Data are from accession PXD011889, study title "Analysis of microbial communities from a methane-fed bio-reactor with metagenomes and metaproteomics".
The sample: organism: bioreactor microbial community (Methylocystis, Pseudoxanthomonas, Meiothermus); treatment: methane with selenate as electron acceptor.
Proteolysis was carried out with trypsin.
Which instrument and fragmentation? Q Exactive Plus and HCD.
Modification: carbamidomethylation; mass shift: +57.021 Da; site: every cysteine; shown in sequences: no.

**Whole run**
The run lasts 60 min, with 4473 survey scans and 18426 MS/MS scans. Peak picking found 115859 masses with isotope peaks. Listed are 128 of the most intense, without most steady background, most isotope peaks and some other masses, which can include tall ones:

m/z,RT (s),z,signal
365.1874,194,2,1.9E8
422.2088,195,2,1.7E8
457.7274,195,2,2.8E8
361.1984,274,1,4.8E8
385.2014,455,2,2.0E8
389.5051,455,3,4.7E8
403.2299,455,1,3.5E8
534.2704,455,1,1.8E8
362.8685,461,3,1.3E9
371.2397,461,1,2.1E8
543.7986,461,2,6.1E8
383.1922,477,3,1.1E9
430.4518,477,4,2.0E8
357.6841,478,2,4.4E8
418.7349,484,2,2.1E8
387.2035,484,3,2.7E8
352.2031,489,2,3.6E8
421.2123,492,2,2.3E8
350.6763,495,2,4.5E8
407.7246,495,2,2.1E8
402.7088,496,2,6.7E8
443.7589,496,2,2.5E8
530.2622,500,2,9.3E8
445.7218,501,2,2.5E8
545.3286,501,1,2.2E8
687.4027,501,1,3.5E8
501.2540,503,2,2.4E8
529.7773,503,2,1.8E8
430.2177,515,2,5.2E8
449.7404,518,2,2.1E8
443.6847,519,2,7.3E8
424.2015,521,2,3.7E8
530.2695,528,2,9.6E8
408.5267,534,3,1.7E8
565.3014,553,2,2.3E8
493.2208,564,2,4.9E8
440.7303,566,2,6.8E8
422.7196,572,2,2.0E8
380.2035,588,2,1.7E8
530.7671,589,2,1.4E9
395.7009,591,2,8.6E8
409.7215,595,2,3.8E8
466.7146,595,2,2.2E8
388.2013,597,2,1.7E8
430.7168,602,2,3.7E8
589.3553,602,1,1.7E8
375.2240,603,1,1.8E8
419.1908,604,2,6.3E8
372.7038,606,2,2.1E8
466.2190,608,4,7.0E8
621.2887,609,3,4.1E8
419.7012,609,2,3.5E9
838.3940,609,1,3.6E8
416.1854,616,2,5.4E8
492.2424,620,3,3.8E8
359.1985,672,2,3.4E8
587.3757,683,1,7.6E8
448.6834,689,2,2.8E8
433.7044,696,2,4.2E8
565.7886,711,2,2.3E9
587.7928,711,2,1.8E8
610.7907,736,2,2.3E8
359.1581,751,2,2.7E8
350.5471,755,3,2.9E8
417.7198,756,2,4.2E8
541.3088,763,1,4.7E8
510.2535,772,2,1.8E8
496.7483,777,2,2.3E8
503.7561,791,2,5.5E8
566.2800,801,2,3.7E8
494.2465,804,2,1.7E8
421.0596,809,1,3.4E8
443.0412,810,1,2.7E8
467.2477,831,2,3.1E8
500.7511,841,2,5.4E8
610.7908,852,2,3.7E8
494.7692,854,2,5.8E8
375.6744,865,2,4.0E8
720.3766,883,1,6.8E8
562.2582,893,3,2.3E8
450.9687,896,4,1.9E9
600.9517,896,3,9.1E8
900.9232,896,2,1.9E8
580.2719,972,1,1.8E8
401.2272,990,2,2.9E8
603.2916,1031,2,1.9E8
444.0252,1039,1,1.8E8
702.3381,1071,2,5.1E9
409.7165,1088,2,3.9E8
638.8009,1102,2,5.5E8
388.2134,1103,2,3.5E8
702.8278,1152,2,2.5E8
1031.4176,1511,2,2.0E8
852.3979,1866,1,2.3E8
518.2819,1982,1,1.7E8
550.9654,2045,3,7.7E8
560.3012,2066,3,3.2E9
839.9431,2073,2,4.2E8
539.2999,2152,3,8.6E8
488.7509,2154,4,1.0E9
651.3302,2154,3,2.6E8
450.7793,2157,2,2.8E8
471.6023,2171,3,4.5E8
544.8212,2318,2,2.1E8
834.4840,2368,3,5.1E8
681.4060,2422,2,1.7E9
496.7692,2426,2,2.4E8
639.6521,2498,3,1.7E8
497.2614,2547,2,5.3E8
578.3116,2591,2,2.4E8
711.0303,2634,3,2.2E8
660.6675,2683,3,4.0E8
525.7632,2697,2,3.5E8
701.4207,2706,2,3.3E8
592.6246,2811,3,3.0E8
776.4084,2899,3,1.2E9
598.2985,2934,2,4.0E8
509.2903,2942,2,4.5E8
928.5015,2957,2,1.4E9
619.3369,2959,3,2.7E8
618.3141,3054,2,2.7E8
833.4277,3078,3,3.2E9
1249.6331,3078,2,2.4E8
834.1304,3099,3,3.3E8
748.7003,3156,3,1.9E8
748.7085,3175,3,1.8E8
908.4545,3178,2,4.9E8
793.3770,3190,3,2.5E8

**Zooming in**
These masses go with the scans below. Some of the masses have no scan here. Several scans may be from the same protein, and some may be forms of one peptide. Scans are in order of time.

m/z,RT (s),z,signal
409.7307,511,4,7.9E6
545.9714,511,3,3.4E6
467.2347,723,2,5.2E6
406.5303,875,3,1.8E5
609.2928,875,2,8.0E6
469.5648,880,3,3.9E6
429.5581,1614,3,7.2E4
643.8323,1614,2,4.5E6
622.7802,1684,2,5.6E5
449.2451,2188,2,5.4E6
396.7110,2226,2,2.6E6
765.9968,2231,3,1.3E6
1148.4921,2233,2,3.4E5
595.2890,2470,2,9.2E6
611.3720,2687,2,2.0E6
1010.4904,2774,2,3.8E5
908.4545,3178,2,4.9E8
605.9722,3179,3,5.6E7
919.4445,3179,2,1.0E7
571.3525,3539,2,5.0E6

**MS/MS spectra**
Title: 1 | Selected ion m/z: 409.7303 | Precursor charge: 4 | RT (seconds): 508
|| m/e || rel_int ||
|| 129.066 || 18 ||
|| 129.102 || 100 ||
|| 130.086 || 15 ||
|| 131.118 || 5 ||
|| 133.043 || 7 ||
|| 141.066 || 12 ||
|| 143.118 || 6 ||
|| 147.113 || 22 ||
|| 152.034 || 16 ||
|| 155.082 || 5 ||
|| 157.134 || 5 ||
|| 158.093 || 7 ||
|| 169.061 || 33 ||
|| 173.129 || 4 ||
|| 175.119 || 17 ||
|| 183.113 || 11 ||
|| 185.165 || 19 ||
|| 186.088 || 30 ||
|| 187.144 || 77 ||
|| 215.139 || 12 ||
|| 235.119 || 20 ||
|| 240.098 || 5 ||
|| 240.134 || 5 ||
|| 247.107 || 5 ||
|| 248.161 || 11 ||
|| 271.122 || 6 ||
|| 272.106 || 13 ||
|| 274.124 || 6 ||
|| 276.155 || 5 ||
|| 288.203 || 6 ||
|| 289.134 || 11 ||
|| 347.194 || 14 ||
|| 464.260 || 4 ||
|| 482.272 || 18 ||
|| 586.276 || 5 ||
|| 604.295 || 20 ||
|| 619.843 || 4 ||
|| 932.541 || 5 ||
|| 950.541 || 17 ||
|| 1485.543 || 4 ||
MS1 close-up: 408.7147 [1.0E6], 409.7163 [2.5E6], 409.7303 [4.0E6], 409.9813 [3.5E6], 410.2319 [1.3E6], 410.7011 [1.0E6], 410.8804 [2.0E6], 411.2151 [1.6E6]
Peptide: GQVLCKPGSVKPHTK
Reliability: 90%
Source protein: Elongation factor Tu (tuf_1, A0A9W6GUG1, Methylocystis echinoides)
Fragment annotation: {"y1 +K": 147.113, "y2 +T": 248.161, "y4 +PH": 482.272, "y9": 950.541, "y11^2 +CK": 619.843, "b2 +GQ": 186.088, "y1-H2O": 129.102, "y1-NH3": 130.086, "y4-H2O": 464.260, "y9-H2O": 932.541, "b2-NH3": 169.061, "a2": 158.093, "imm(C(cam))": 133.043}

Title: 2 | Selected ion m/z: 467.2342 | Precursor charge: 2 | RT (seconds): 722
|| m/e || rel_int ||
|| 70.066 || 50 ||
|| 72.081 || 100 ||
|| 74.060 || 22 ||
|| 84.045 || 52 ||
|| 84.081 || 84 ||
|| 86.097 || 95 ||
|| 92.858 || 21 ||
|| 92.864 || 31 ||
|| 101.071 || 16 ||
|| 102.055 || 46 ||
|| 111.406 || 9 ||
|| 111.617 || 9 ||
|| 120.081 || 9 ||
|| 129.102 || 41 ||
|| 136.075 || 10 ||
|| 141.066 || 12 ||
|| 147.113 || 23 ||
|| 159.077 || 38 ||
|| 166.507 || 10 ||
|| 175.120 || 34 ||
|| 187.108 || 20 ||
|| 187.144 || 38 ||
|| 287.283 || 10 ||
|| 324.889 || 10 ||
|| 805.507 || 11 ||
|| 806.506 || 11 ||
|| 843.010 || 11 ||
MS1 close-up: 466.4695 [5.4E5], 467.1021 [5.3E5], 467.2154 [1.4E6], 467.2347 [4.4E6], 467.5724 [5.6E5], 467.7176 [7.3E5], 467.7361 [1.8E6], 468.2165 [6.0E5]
Peptide: not identified

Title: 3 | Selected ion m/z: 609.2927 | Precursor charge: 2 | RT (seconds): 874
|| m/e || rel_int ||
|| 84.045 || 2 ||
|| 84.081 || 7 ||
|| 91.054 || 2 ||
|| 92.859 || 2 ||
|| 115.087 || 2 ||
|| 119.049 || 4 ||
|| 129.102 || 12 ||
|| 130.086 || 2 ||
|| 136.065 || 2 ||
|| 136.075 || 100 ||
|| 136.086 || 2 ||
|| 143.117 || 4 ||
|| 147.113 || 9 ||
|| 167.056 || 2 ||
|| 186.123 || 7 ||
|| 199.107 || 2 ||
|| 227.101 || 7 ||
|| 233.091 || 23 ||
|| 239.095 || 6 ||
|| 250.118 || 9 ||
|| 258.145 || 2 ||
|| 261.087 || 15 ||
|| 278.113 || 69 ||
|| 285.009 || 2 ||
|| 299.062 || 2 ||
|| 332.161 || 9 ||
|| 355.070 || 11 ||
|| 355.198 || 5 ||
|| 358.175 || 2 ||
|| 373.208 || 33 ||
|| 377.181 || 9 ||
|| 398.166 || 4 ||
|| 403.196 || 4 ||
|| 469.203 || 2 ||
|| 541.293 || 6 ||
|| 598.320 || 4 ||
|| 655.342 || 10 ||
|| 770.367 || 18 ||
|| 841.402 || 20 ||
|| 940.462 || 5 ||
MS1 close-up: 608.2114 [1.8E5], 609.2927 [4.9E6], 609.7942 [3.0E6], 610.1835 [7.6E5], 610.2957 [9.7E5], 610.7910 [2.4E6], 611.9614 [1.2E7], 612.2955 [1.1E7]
Peptide: YNVAN[Deamidated]GGPAPEK
Reliability: 99%
Source protein: phosphoglucomutase (alpha-D-glucose-1,6-bisphosphate-dependent) (LMG27198_33540, A0A9W6GWG9, Methylocystis echinoides)
Fragment annotation: {"y1 +K": 147.113, "y3 +PE": 373.208, "y5 +PA": 541.293, "y6 +G": 598.320, "y7 +G": 655.342, "y8 +N[Deamidated]": 770.367, "y9 +A": 841.402, "y10 +V": 940.462, "b2 +YN": 278.113, "b3 +V": 377.181, "y1-H2O": 129.102, "y1-NH3": 130.086, "y2-H2O": 258.145, "y3-H2O": 355.198, "b2-NH3": 261.087, "a2": 250.118, "PE-CO internal": 199.107, "PE internal": 227.101, "imm(E-H2O)": 84.045, "imm(K-NH3)": 84.081, "imm(Y)": 136.075}

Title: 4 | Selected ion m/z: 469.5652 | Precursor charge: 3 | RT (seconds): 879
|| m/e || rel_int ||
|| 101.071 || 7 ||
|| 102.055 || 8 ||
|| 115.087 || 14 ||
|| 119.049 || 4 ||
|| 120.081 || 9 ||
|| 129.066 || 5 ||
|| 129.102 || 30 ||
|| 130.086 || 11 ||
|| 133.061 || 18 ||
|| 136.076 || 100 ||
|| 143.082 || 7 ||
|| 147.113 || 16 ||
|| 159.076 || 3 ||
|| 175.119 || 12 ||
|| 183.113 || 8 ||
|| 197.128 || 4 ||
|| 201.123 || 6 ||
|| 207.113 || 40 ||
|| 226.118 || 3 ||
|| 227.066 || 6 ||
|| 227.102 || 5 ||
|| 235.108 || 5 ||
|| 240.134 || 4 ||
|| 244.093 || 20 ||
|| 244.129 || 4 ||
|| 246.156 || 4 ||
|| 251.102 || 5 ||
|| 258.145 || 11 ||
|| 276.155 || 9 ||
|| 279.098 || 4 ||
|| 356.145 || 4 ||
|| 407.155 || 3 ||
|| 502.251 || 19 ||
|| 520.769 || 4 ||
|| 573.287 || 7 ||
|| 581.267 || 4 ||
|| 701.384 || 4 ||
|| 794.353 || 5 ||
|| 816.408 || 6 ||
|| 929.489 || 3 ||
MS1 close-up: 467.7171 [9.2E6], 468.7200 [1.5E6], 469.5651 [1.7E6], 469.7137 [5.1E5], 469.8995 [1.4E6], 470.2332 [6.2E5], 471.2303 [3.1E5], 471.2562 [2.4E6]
Peptide: AYDQIDKAPEEK
Reliability: 99%
Source protein: Elongation factor Tu (tuf_1, A0A9W6GUG1, Methylocystis echinoides)
Fragment annotation: {"y1 +K": 147.113, "y2 +E": 276.155, "y4 +PE": 502.251, "y5 +A": 573.287, "y6 +K": 701.384, "y7 +D": 816.408, "y8 +I": 929.489, "b2 +AY": 235.108, "y1-H2O": 129.102, "y1-NH3": 130.086, "y2-H2O": 258.145, "y9-NH3^2": 520.769, "a2": 207.113, "PE internal": 227.102, "DQ internal": 244.093, "DK internal": 244.129, "YD-CO internal": 251.102, "YD internal": 279.098, "PEE internal": 356.145, "YDQ internal": 407.155, "imm(Q)": 101.071, "imm(E)": 102.055, "imm(Y)": 136.076}

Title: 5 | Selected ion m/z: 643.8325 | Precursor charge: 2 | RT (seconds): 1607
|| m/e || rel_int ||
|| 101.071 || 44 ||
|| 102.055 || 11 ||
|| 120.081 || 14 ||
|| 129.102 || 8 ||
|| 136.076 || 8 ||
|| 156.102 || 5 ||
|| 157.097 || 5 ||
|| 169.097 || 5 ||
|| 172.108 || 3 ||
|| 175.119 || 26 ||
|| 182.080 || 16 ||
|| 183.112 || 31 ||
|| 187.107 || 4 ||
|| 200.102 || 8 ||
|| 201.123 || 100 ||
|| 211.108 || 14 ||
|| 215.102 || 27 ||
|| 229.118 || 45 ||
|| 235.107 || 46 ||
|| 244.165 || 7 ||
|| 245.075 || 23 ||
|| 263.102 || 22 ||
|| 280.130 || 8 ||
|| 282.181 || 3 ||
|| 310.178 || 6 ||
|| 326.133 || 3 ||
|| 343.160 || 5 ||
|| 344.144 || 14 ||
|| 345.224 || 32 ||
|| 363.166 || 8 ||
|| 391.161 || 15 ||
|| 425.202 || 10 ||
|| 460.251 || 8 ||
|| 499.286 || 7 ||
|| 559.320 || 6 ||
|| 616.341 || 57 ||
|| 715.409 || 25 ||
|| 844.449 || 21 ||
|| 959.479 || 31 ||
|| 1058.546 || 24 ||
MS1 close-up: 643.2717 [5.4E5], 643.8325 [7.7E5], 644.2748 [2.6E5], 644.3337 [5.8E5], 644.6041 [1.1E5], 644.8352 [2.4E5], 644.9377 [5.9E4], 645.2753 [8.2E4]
Peptide: EVVDEVGVDAVR
Reliability: 99%
Source protein: Arginine--tRNA ligase (argS, A0ABX6EDL2, Methylocystis rosea)
Fragment annotation: {"y1 +R": 175.119, "y3 +AV": 345.224, "y4 +D": 460.251, "y5 +V": 559.320, "y6 +G": 616.341, "y7 +V": 715.409, "y8 +E": 844.449, "y9 +D": 959.479, "y10 +V": 1058.546, "b2 +EV": 229.118, "b2-H2O": 211.108, "b3-H2O": 310.178, "b4-H2O": 425.202, "a1": 102.055, "a2": 201.123, "VG-CO internal": 129.102, "VG internal": 157.097, "VD-CO internal": 187.107, "VD internal": 215.102, "DE internal": 245.075, "VDE-H2O internal": 326.133, "GVDA internal": 343.160, "VDE internal": 344.144}

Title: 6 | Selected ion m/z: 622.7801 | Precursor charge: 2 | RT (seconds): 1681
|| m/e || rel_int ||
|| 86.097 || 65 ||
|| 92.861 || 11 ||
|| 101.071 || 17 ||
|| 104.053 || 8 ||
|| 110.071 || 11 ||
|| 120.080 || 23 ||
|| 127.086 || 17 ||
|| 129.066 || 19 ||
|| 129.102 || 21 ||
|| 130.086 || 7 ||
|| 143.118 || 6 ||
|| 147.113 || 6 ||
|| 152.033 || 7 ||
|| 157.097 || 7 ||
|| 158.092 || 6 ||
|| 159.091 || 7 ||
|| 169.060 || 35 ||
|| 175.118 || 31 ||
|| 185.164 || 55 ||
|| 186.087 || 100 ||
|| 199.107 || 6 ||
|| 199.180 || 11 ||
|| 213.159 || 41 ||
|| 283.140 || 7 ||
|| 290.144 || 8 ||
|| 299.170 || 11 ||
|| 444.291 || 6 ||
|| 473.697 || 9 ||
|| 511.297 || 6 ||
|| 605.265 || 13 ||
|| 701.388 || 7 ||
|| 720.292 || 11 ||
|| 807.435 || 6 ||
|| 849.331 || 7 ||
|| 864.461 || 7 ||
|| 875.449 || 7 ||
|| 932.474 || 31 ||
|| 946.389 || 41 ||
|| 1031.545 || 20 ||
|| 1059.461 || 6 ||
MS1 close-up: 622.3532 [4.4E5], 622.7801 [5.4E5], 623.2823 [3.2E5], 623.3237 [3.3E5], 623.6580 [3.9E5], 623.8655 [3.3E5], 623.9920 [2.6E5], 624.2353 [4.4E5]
Peptide: no confident match

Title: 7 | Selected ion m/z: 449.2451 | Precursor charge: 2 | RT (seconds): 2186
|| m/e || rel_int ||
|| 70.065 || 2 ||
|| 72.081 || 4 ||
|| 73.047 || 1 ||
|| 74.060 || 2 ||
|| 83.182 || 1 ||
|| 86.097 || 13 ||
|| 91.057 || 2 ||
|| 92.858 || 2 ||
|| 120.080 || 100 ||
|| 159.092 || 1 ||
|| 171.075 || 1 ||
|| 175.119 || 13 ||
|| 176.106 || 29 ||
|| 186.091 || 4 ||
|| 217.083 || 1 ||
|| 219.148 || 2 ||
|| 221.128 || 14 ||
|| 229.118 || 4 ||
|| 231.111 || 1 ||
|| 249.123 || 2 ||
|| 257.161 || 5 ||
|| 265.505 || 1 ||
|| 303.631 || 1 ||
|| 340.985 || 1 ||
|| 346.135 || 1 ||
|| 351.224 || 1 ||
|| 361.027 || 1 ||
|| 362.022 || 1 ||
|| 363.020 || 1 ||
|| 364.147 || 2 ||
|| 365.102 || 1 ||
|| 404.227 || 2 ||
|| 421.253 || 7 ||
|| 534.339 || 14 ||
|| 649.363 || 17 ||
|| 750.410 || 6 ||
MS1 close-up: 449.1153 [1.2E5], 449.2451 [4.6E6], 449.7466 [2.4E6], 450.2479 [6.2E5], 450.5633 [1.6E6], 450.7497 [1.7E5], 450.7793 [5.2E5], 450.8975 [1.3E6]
Peptide: FTDIFVR
Reliability: 98%
Source protein: Multidrug efflux protein (F7D13_12145, A0ABX6EJ42, Methylocystis rosea)
Fragment annotation: {"y1 +R": 175.119, "y3 +FV": 421.253, "y4 +I": 534.339, "y5 +D": 649.363, "y6 +T": 750.410, "b2 +FT": 249.123, "b3 +D": 364.147, "y2-NH3": 257.161, "y3-NH3": 404.227, "b2-H2O": 231.111, "b3-H2O": 346.135, "a2": 221.128, "TD internal": 217.083, "DI internal": 229.118, "imm(V)": 72.081, "imm(T)": 74.060, "imm(L/I)": 86.097, "imm(F)": 120.080}

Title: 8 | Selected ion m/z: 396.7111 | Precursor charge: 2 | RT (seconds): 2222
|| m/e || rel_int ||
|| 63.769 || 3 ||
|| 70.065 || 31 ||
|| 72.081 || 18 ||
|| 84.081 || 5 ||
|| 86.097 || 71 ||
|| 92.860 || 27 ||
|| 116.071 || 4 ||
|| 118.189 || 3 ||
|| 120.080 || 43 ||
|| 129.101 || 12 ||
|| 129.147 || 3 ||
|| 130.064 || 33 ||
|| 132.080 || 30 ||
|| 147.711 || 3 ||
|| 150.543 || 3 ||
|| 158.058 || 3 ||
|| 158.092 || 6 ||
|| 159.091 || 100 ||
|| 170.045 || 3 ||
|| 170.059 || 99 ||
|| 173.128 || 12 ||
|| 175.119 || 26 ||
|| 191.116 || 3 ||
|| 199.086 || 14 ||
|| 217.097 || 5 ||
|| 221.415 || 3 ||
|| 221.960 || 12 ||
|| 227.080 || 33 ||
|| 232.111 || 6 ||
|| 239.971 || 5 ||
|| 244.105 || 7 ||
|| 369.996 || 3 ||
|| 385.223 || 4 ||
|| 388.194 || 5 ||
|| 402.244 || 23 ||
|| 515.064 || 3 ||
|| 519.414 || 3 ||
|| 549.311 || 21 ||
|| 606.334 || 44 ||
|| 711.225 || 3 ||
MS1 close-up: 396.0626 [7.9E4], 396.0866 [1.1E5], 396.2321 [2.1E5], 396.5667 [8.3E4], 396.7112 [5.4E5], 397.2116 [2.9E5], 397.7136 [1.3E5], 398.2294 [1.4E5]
Peptide: WGFGGLR
Reliability: 95%
Source protein: Large ribosomal subunit protein uL3 (rplC, A0A9W6GX84, Methylocystis echinoides)
Fragment annotation: {"y1 +R": 175.119, "y4 +GGL": 402.244, "y5 +F": 549.311, "y6 +G": 606.334, "b2 +WG": 244.105, "y1-NH3": 158.092, "y4-NH3": 385.223, "prec-NH3^2": 388.194, "imm(L/I)": 86.097, "imm(F)": 120.080, "imm(W)": 159.091}

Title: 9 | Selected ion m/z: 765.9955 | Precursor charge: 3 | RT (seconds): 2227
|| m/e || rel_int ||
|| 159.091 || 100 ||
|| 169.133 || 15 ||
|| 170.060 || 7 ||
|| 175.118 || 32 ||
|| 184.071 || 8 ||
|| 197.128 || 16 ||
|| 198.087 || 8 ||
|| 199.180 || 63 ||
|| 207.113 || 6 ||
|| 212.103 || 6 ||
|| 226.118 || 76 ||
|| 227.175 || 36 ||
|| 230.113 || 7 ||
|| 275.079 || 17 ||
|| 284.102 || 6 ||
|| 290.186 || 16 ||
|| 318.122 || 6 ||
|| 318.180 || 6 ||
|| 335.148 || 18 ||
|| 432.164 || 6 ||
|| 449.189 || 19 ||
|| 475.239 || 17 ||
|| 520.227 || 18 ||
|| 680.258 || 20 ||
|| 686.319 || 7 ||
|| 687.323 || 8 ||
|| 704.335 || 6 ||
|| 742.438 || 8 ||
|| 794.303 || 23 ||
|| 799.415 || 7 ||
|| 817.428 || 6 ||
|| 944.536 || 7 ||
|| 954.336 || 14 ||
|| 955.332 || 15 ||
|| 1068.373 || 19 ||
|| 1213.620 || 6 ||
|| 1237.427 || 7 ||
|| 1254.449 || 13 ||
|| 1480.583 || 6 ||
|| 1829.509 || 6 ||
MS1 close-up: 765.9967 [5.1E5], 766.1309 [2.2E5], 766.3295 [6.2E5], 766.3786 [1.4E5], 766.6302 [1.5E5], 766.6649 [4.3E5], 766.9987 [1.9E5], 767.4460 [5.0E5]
Peptide: ILGSGAGGGFPQWNCNCANCR
Reliability: 99%
Source protein: Coenzyme PQQ synthesis protein B (pqqB, A0A9W6GV75, Methylocystis echinoides)
Fragment annotation: {"y1 +R": 175.118, "y2 +C": 335.148, "y3 +N": 449.189, "y4 +A": 520.227, "y5 +C": 680.258, "y6 +N": 794.303, "y7 +C": 954.336, "y8 +N": 1068.373, "y9 +W": 1254.449, "b2 +IL": 227.175, "y2-NH3": 318.122, "y3-NH3": 432.164, "y9-NH3": 1237.427, "b10-H2O": 799.415, "a2": 199.180, "PQ internal": 226.118, "NC internal": 275.079, "imm(W)": 159.091, "y7 isotope": 955.332}

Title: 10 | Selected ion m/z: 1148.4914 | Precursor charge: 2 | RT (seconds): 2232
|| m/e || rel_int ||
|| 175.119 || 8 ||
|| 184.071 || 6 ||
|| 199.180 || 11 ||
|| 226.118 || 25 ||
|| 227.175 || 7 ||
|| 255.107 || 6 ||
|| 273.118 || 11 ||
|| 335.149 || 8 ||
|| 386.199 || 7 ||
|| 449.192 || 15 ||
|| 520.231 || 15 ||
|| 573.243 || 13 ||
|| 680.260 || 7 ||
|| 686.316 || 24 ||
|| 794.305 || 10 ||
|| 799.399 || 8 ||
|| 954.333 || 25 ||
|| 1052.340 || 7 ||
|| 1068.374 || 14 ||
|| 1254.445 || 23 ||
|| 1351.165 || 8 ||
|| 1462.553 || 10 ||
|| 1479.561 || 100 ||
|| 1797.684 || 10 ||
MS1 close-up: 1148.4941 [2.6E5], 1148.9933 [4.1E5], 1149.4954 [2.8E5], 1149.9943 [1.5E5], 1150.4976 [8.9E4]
The same neutral mass as scan 9, at another charge and at about the same time. The peaks in common include that scan's y2, y3, y4, y5, y6, y7, y8 and y9.
Peptide: ILGSGAGGGFPQWNCNCANCR
Reliability: 99%
Source protein: Coenzyme PQQ synthesis protein B (pqqB, A0A9W6GV75, Methylocystis echinoides)
Fragment annotation: {"y1 +R": 175.119, "y2 +C": 335.149, "y3 +N": 449.192, "y4 +A": 520.231, "y5 +C": 680.260, "y6 +N": 794.305, "y7 +C": 954.333, "y8 +N": 1068.374, "y9 +W": 1254.445, "y11 +PQ": 1479.561, "y15": 1797.684, "b2 +IL": 227.175, "y11-NH3": 1462.553, "a2": 199.180, "PQ internal": 226.118, "GSGA internal": 273.118}

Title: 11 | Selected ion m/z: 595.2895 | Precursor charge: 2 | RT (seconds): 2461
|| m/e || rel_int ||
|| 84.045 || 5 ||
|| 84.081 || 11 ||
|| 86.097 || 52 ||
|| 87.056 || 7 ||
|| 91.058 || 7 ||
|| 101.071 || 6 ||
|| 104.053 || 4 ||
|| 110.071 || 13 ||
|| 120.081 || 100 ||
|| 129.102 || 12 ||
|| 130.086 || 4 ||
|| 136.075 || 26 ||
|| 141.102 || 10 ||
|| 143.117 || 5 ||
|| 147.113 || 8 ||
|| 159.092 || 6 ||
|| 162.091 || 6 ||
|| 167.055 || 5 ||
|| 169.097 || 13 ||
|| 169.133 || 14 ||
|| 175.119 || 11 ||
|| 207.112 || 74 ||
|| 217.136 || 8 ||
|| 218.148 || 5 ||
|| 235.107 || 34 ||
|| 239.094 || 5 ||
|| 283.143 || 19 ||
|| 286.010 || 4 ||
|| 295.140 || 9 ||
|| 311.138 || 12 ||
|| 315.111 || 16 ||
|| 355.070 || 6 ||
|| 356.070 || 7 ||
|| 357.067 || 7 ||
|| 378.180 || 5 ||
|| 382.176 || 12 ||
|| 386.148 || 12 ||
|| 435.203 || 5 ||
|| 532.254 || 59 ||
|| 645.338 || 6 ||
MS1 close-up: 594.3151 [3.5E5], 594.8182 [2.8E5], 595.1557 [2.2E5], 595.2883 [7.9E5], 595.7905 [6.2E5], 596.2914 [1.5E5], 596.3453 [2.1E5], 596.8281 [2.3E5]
Peptide: SFFYIPGCAK
Reliability: 99%
Source protein: Coenzyme PQQ synthesis protein B (pqqB, A0A9W6GV75, Methylocystis echinoides)
Fragment annotation: {"y1 +K": 147.113, "y2 +A": 218.148, "y3 +C": 378.180, "y4 +G": 435.203, "y5 +P": 532.254, "y6 +I": 645.338, "b2 +SF": 235.107, "b3 +F": 382.176, "y1-H2O": 129.102, "y1-NH3": 130.086, "a2": 207.112, "FY-CO internal": 283.143, "FY internal": 311.138, "PGC internal": 315.111, "PGCA internal": 386.148, "imm(K-NH3)": 84.081, "imm(L/I)": 86.097, "imm(F)": 120.081, "imm(Y)": 136.075}

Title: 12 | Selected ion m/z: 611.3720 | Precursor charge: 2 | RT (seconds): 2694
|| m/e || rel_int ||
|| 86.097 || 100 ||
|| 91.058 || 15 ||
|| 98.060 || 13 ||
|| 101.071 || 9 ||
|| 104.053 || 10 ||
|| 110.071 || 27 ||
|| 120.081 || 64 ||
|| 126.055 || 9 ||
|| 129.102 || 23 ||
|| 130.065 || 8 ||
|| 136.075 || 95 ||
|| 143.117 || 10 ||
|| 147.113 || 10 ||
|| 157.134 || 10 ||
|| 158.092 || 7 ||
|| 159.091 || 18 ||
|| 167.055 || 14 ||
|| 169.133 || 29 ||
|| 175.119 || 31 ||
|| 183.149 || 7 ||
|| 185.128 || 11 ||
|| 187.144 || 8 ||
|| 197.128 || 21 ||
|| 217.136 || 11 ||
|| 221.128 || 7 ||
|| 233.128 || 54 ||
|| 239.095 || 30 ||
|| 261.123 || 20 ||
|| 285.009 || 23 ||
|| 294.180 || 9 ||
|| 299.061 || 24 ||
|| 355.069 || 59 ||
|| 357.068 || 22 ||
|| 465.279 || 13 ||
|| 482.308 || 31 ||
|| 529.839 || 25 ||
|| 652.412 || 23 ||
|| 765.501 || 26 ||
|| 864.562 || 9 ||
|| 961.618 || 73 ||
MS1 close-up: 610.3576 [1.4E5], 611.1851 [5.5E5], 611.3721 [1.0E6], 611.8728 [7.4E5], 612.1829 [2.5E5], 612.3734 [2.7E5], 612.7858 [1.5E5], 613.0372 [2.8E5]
Peptide: YPPVLGIPPLR
Reliability: 99%
Source protein: Aminotransferase (EHO51_08570, A0A3G8M4Z8, Methylocystis rosea)
Fragment annotation: {"y1 +R": 175.119, "y4 +PPL": 482.308, "y6 +GI": 652.412, "y7 +L": 765.501, "y8 +V": 864.562, "y9 +P": 961.618, "y10^2 +P": 529.839, "b2 +YP": 261.123, "y1-NH3": 158.092, "y4-NH3": 465.279, "a2": 233.128, "PV-CO internal": 169.133, "PV internal": 197.128, "PPV internal": 294.180, "imm(L/I)": 86.097, "imm(Y)": 136.075}

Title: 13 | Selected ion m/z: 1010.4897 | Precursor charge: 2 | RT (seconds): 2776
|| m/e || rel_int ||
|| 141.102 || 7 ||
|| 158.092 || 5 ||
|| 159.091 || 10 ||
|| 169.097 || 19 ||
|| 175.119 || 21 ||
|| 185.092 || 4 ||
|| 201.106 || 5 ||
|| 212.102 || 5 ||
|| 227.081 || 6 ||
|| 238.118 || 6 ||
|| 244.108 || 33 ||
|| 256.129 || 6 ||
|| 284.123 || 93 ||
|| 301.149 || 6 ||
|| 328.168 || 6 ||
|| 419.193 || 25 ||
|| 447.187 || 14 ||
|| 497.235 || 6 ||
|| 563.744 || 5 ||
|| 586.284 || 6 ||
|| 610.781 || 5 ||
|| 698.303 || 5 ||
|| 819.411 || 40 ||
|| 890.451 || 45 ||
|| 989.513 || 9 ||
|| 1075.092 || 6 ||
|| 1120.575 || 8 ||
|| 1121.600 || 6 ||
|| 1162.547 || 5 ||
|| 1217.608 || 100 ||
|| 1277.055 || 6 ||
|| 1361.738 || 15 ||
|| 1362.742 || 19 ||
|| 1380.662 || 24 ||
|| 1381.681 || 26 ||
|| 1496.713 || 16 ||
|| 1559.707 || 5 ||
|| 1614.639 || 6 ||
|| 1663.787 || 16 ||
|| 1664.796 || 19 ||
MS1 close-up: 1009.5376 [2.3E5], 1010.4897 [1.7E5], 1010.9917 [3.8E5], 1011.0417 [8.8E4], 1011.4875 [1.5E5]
Peptide: WGLPADYPMVAPNYAQAR
Reliability: 99%
Source protein: Transcriptional regulator (LMG27198_02760, A0A9W6LQJ1, Methylocystis echinoides)
Fragment annotation: {"y1 +R": 175.119, "y7": 819.411, "y8 +A": 890.451, "y9 +V": 989.513, "y11 +PM": 1217.608, "y12 +Y": 1380.662, "y15 +PAD": 1663.787, "b2 +WG": 244.108, "y1-NH3": 158.092, "PA-CO internal": 141.102, "PA internal": 169.097, "PN internal": 212.102, "PAD internal": 284.123, "PMV internal": 328.168, "PADY internal": 447.187, "imm(W)": 159.091, "y15 isotope": 1664.796}

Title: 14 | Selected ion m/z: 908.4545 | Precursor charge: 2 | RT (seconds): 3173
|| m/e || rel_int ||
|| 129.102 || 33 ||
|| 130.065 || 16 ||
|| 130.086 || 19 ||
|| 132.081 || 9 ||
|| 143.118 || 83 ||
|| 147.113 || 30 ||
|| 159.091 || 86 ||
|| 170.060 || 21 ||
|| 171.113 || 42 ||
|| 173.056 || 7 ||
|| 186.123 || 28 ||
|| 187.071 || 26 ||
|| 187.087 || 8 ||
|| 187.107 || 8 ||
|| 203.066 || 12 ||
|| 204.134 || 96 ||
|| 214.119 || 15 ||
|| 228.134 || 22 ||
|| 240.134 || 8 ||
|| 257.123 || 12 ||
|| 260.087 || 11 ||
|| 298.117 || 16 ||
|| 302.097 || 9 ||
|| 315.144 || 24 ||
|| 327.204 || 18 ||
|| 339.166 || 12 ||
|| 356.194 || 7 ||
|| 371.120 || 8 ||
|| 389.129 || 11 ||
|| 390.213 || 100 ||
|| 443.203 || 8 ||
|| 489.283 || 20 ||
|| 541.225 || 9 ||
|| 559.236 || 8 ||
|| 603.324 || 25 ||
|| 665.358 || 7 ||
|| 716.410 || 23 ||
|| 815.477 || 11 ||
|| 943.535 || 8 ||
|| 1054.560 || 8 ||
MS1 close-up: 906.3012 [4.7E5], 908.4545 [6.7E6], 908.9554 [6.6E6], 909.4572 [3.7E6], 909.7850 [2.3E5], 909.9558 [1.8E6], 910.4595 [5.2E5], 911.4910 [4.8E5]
Peptide: GLSDGEWQQVLNVWGK
Reliability: 99%
Source protein: Myoglobin (MB, P68082, Equus caballus), a common contaminant
Fragment annotation: {"y1 +K": 147.113, "y2 +G": 204.134, "y3 +W": 390.213, "y4 +V": 489.283, "y5 +N": 603.324, "y6 +L": 716.410, "y7 +V": 815.477, "y8 +Q": 943.535, "b2 +GL": 171.113, "b6": 559.236, "y1-H2O": 129.102, "y1-NH3": 130.086, "y2-H2O": 186.123, "y2-NH3": 187.107, "y9-NH3": 1054.560, "b3-H2O": 240.134, "b6-H2O": 541.225, "a2": 143.118, "DG internal": 173.056, "GE internal": 187.071, "SD internal": 203.066, "NV internal": 214.119, "QV internal": 228.134, "QQ internal": 257.123, "SDG internal": 260.087, "DGE internal": 302.097, "WQ internal": 315.144, "VLN internal": 327.204, "QQV internal": 356.194, "SDGE internal": 389.129, "WQQ internal": 443.203, "imm(W)": 159.091}

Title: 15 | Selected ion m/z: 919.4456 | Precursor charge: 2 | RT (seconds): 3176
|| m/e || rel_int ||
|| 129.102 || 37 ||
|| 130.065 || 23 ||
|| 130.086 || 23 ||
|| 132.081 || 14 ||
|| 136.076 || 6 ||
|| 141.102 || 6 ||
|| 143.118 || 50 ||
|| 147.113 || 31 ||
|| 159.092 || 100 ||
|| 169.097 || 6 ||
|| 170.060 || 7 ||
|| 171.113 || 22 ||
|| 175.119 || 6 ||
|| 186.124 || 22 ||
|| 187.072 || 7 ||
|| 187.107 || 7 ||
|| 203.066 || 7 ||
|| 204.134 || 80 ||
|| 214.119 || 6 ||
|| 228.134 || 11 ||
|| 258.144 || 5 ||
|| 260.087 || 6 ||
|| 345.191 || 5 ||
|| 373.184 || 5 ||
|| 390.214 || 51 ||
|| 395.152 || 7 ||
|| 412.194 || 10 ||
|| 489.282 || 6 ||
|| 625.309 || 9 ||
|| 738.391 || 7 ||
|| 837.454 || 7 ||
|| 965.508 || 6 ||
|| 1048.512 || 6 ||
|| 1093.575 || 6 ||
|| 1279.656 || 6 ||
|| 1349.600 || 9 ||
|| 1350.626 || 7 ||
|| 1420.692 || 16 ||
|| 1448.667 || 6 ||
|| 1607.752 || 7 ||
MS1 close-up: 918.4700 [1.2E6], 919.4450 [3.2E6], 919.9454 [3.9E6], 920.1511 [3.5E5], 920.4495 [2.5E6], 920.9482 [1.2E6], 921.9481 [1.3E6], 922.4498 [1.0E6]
Peptide: not identified

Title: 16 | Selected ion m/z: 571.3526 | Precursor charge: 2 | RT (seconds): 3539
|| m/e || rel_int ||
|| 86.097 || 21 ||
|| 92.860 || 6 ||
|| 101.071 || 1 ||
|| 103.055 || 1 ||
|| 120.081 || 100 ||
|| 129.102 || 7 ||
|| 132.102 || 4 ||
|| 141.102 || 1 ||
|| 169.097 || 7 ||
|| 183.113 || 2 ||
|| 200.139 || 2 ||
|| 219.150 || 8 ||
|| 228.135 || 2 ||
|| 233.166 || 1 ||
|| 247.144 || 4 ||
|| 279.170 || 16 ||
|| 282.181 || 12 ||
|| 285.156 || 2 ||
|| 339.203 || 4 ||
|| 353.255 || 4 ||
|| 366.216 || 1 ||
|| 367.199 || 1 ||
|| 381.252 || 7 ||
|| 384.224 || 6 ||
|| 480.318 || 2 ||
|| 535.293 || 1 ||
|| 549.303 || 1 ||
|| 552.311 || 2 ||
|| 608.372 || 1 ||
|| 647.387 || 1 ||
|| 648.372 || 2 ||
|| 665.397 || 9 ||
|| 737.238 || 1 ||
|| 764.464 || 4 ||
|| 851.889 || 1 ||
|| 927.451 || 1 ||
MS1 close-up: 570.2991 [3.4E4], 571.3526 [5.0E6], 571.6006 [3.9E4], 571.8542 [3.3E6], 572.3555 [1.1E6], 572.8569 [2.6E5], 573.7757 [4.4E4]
Peptide: QVGVPALVVFL
Reliability: 99%
Source protein: Elongation factor Tu (tuf_1, A0A9W6GUG1, Methylocystis echinoides)
Fragment annotation: {"y1 +L": 132.102, "y2 +F": 279.170, "b2 +QV": 228.135, "b3 +G": 285.156, "b4 +V": 384.224, "b6 +PA": 552.311, "b7 +L": 665.397, "b8 +V": 764.464, "b4-H2O": 366.216, "b4-NH3": 367.199, "b6-NH3": 535.293, "b7-H2O": 647.387, "b7-NH3": 648.372, "a1": 101.071, "a2": 200.139, "PA-CO internal": 141.102, "PA internal": 169.097, "VF-CO internal": 219.150, "VF internal": 247.144, "PAL internal": 282.181, "VPAL internal": 381.252, "PALVV internal": 480.318, "imm(L/I)": 86.097, "imm(F)": 120.081}

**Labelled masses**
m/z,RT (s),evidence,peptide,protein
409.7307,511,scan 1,GQVLCKPGSVKPHTK,Elongation factor Tu (A0A9W6GUG1)
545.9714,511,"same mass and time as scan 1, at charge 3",GQVLCKPGSVKPHTK,Elongation factor Tu (A0A9W6GUG1)
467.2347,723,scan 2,not assigned,-
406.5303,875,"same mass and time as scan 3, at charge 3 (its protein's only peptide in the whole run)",YNVAN[Deamidated]GGPAPEK,"phosphoglucomutase (alpha-D-glucose-1,6-bisphosphate-dependent) (A0A9W6GWG9) (rests on one peptide)"
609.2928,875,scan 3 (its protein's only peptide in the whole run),YNVAN[Deamidated]GGPAPEK,"phosphoglucomutase (alpha-D-glucose-1,6-bisphosphate-dependent) (A0A9W6GWG9) (rests on one peptide)"
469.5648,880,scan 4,AYDQIDKAPEEK,Elongation factor Tu (A0A9W6GUG1)
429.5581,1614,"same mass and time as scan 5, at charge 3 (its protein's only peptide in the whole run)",EVVDEVGVDAVR,argS (rests on one peptide)
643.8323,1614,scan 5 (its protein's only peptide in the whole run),EVVDEVGVDAVR,argS (rests on one peptide)
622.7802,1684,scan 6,not assigned,-
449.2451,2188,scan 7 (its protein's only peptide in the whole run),FTDIFVR,Multidrug efflux protein (A0ABX6EJ42) (rests on one peptide)
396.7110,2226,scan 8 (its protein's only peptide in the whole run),WGFGGLR,rplC (rests on one peptide)
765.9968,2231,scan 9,ILGSGAGGGFPQWNCNCANCR,pqqB
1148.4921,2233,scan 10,ILGSGAGGGFPQWNCNCANCR,pqqB
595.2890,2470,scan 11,SFFYIPGCAK,pqqB
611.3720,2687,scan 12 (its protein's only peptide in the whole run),YPPVLGIPPLR,Aminotransferase (A0A3G8M4Z8) (rests on one peptide)
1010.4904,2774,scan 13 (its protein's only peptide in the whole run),WGLPADYPMVAPNYAQAR,Transcriptional regulator (A0A9W6LQJ1) (rests on one peptide)
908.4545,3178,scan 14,GLSDGEWQQVLNVWGK,"MB of Equus caballus, a contaminant"
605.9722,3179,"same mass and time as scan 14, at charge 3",GLSDGEWQQVLNVWGK,"MB of Equus caballus, a contaminant"
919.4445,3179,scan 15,not assigned,-
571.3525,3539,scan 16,QVGVPALVVFL,Elongation factor Tu (A0A9W6GUG1)

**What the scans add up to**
- Scans 1, 4 and 16: 3 peptides of Elongation factor Tu (tuf_1, A0A9W6GUG1, Methylocystis echinoides). These scans cover residues 46-57, 125-135 and 292-306 of its 396 residues.
- Scans 9, 10 and 11: 2 peptides of Coenzyme PQQ synthesis protein B (pqqB, A0A9W6GV75, Methylocystis echinoides). These scans cover residues 5-25 and 199-208 of its 309 residues.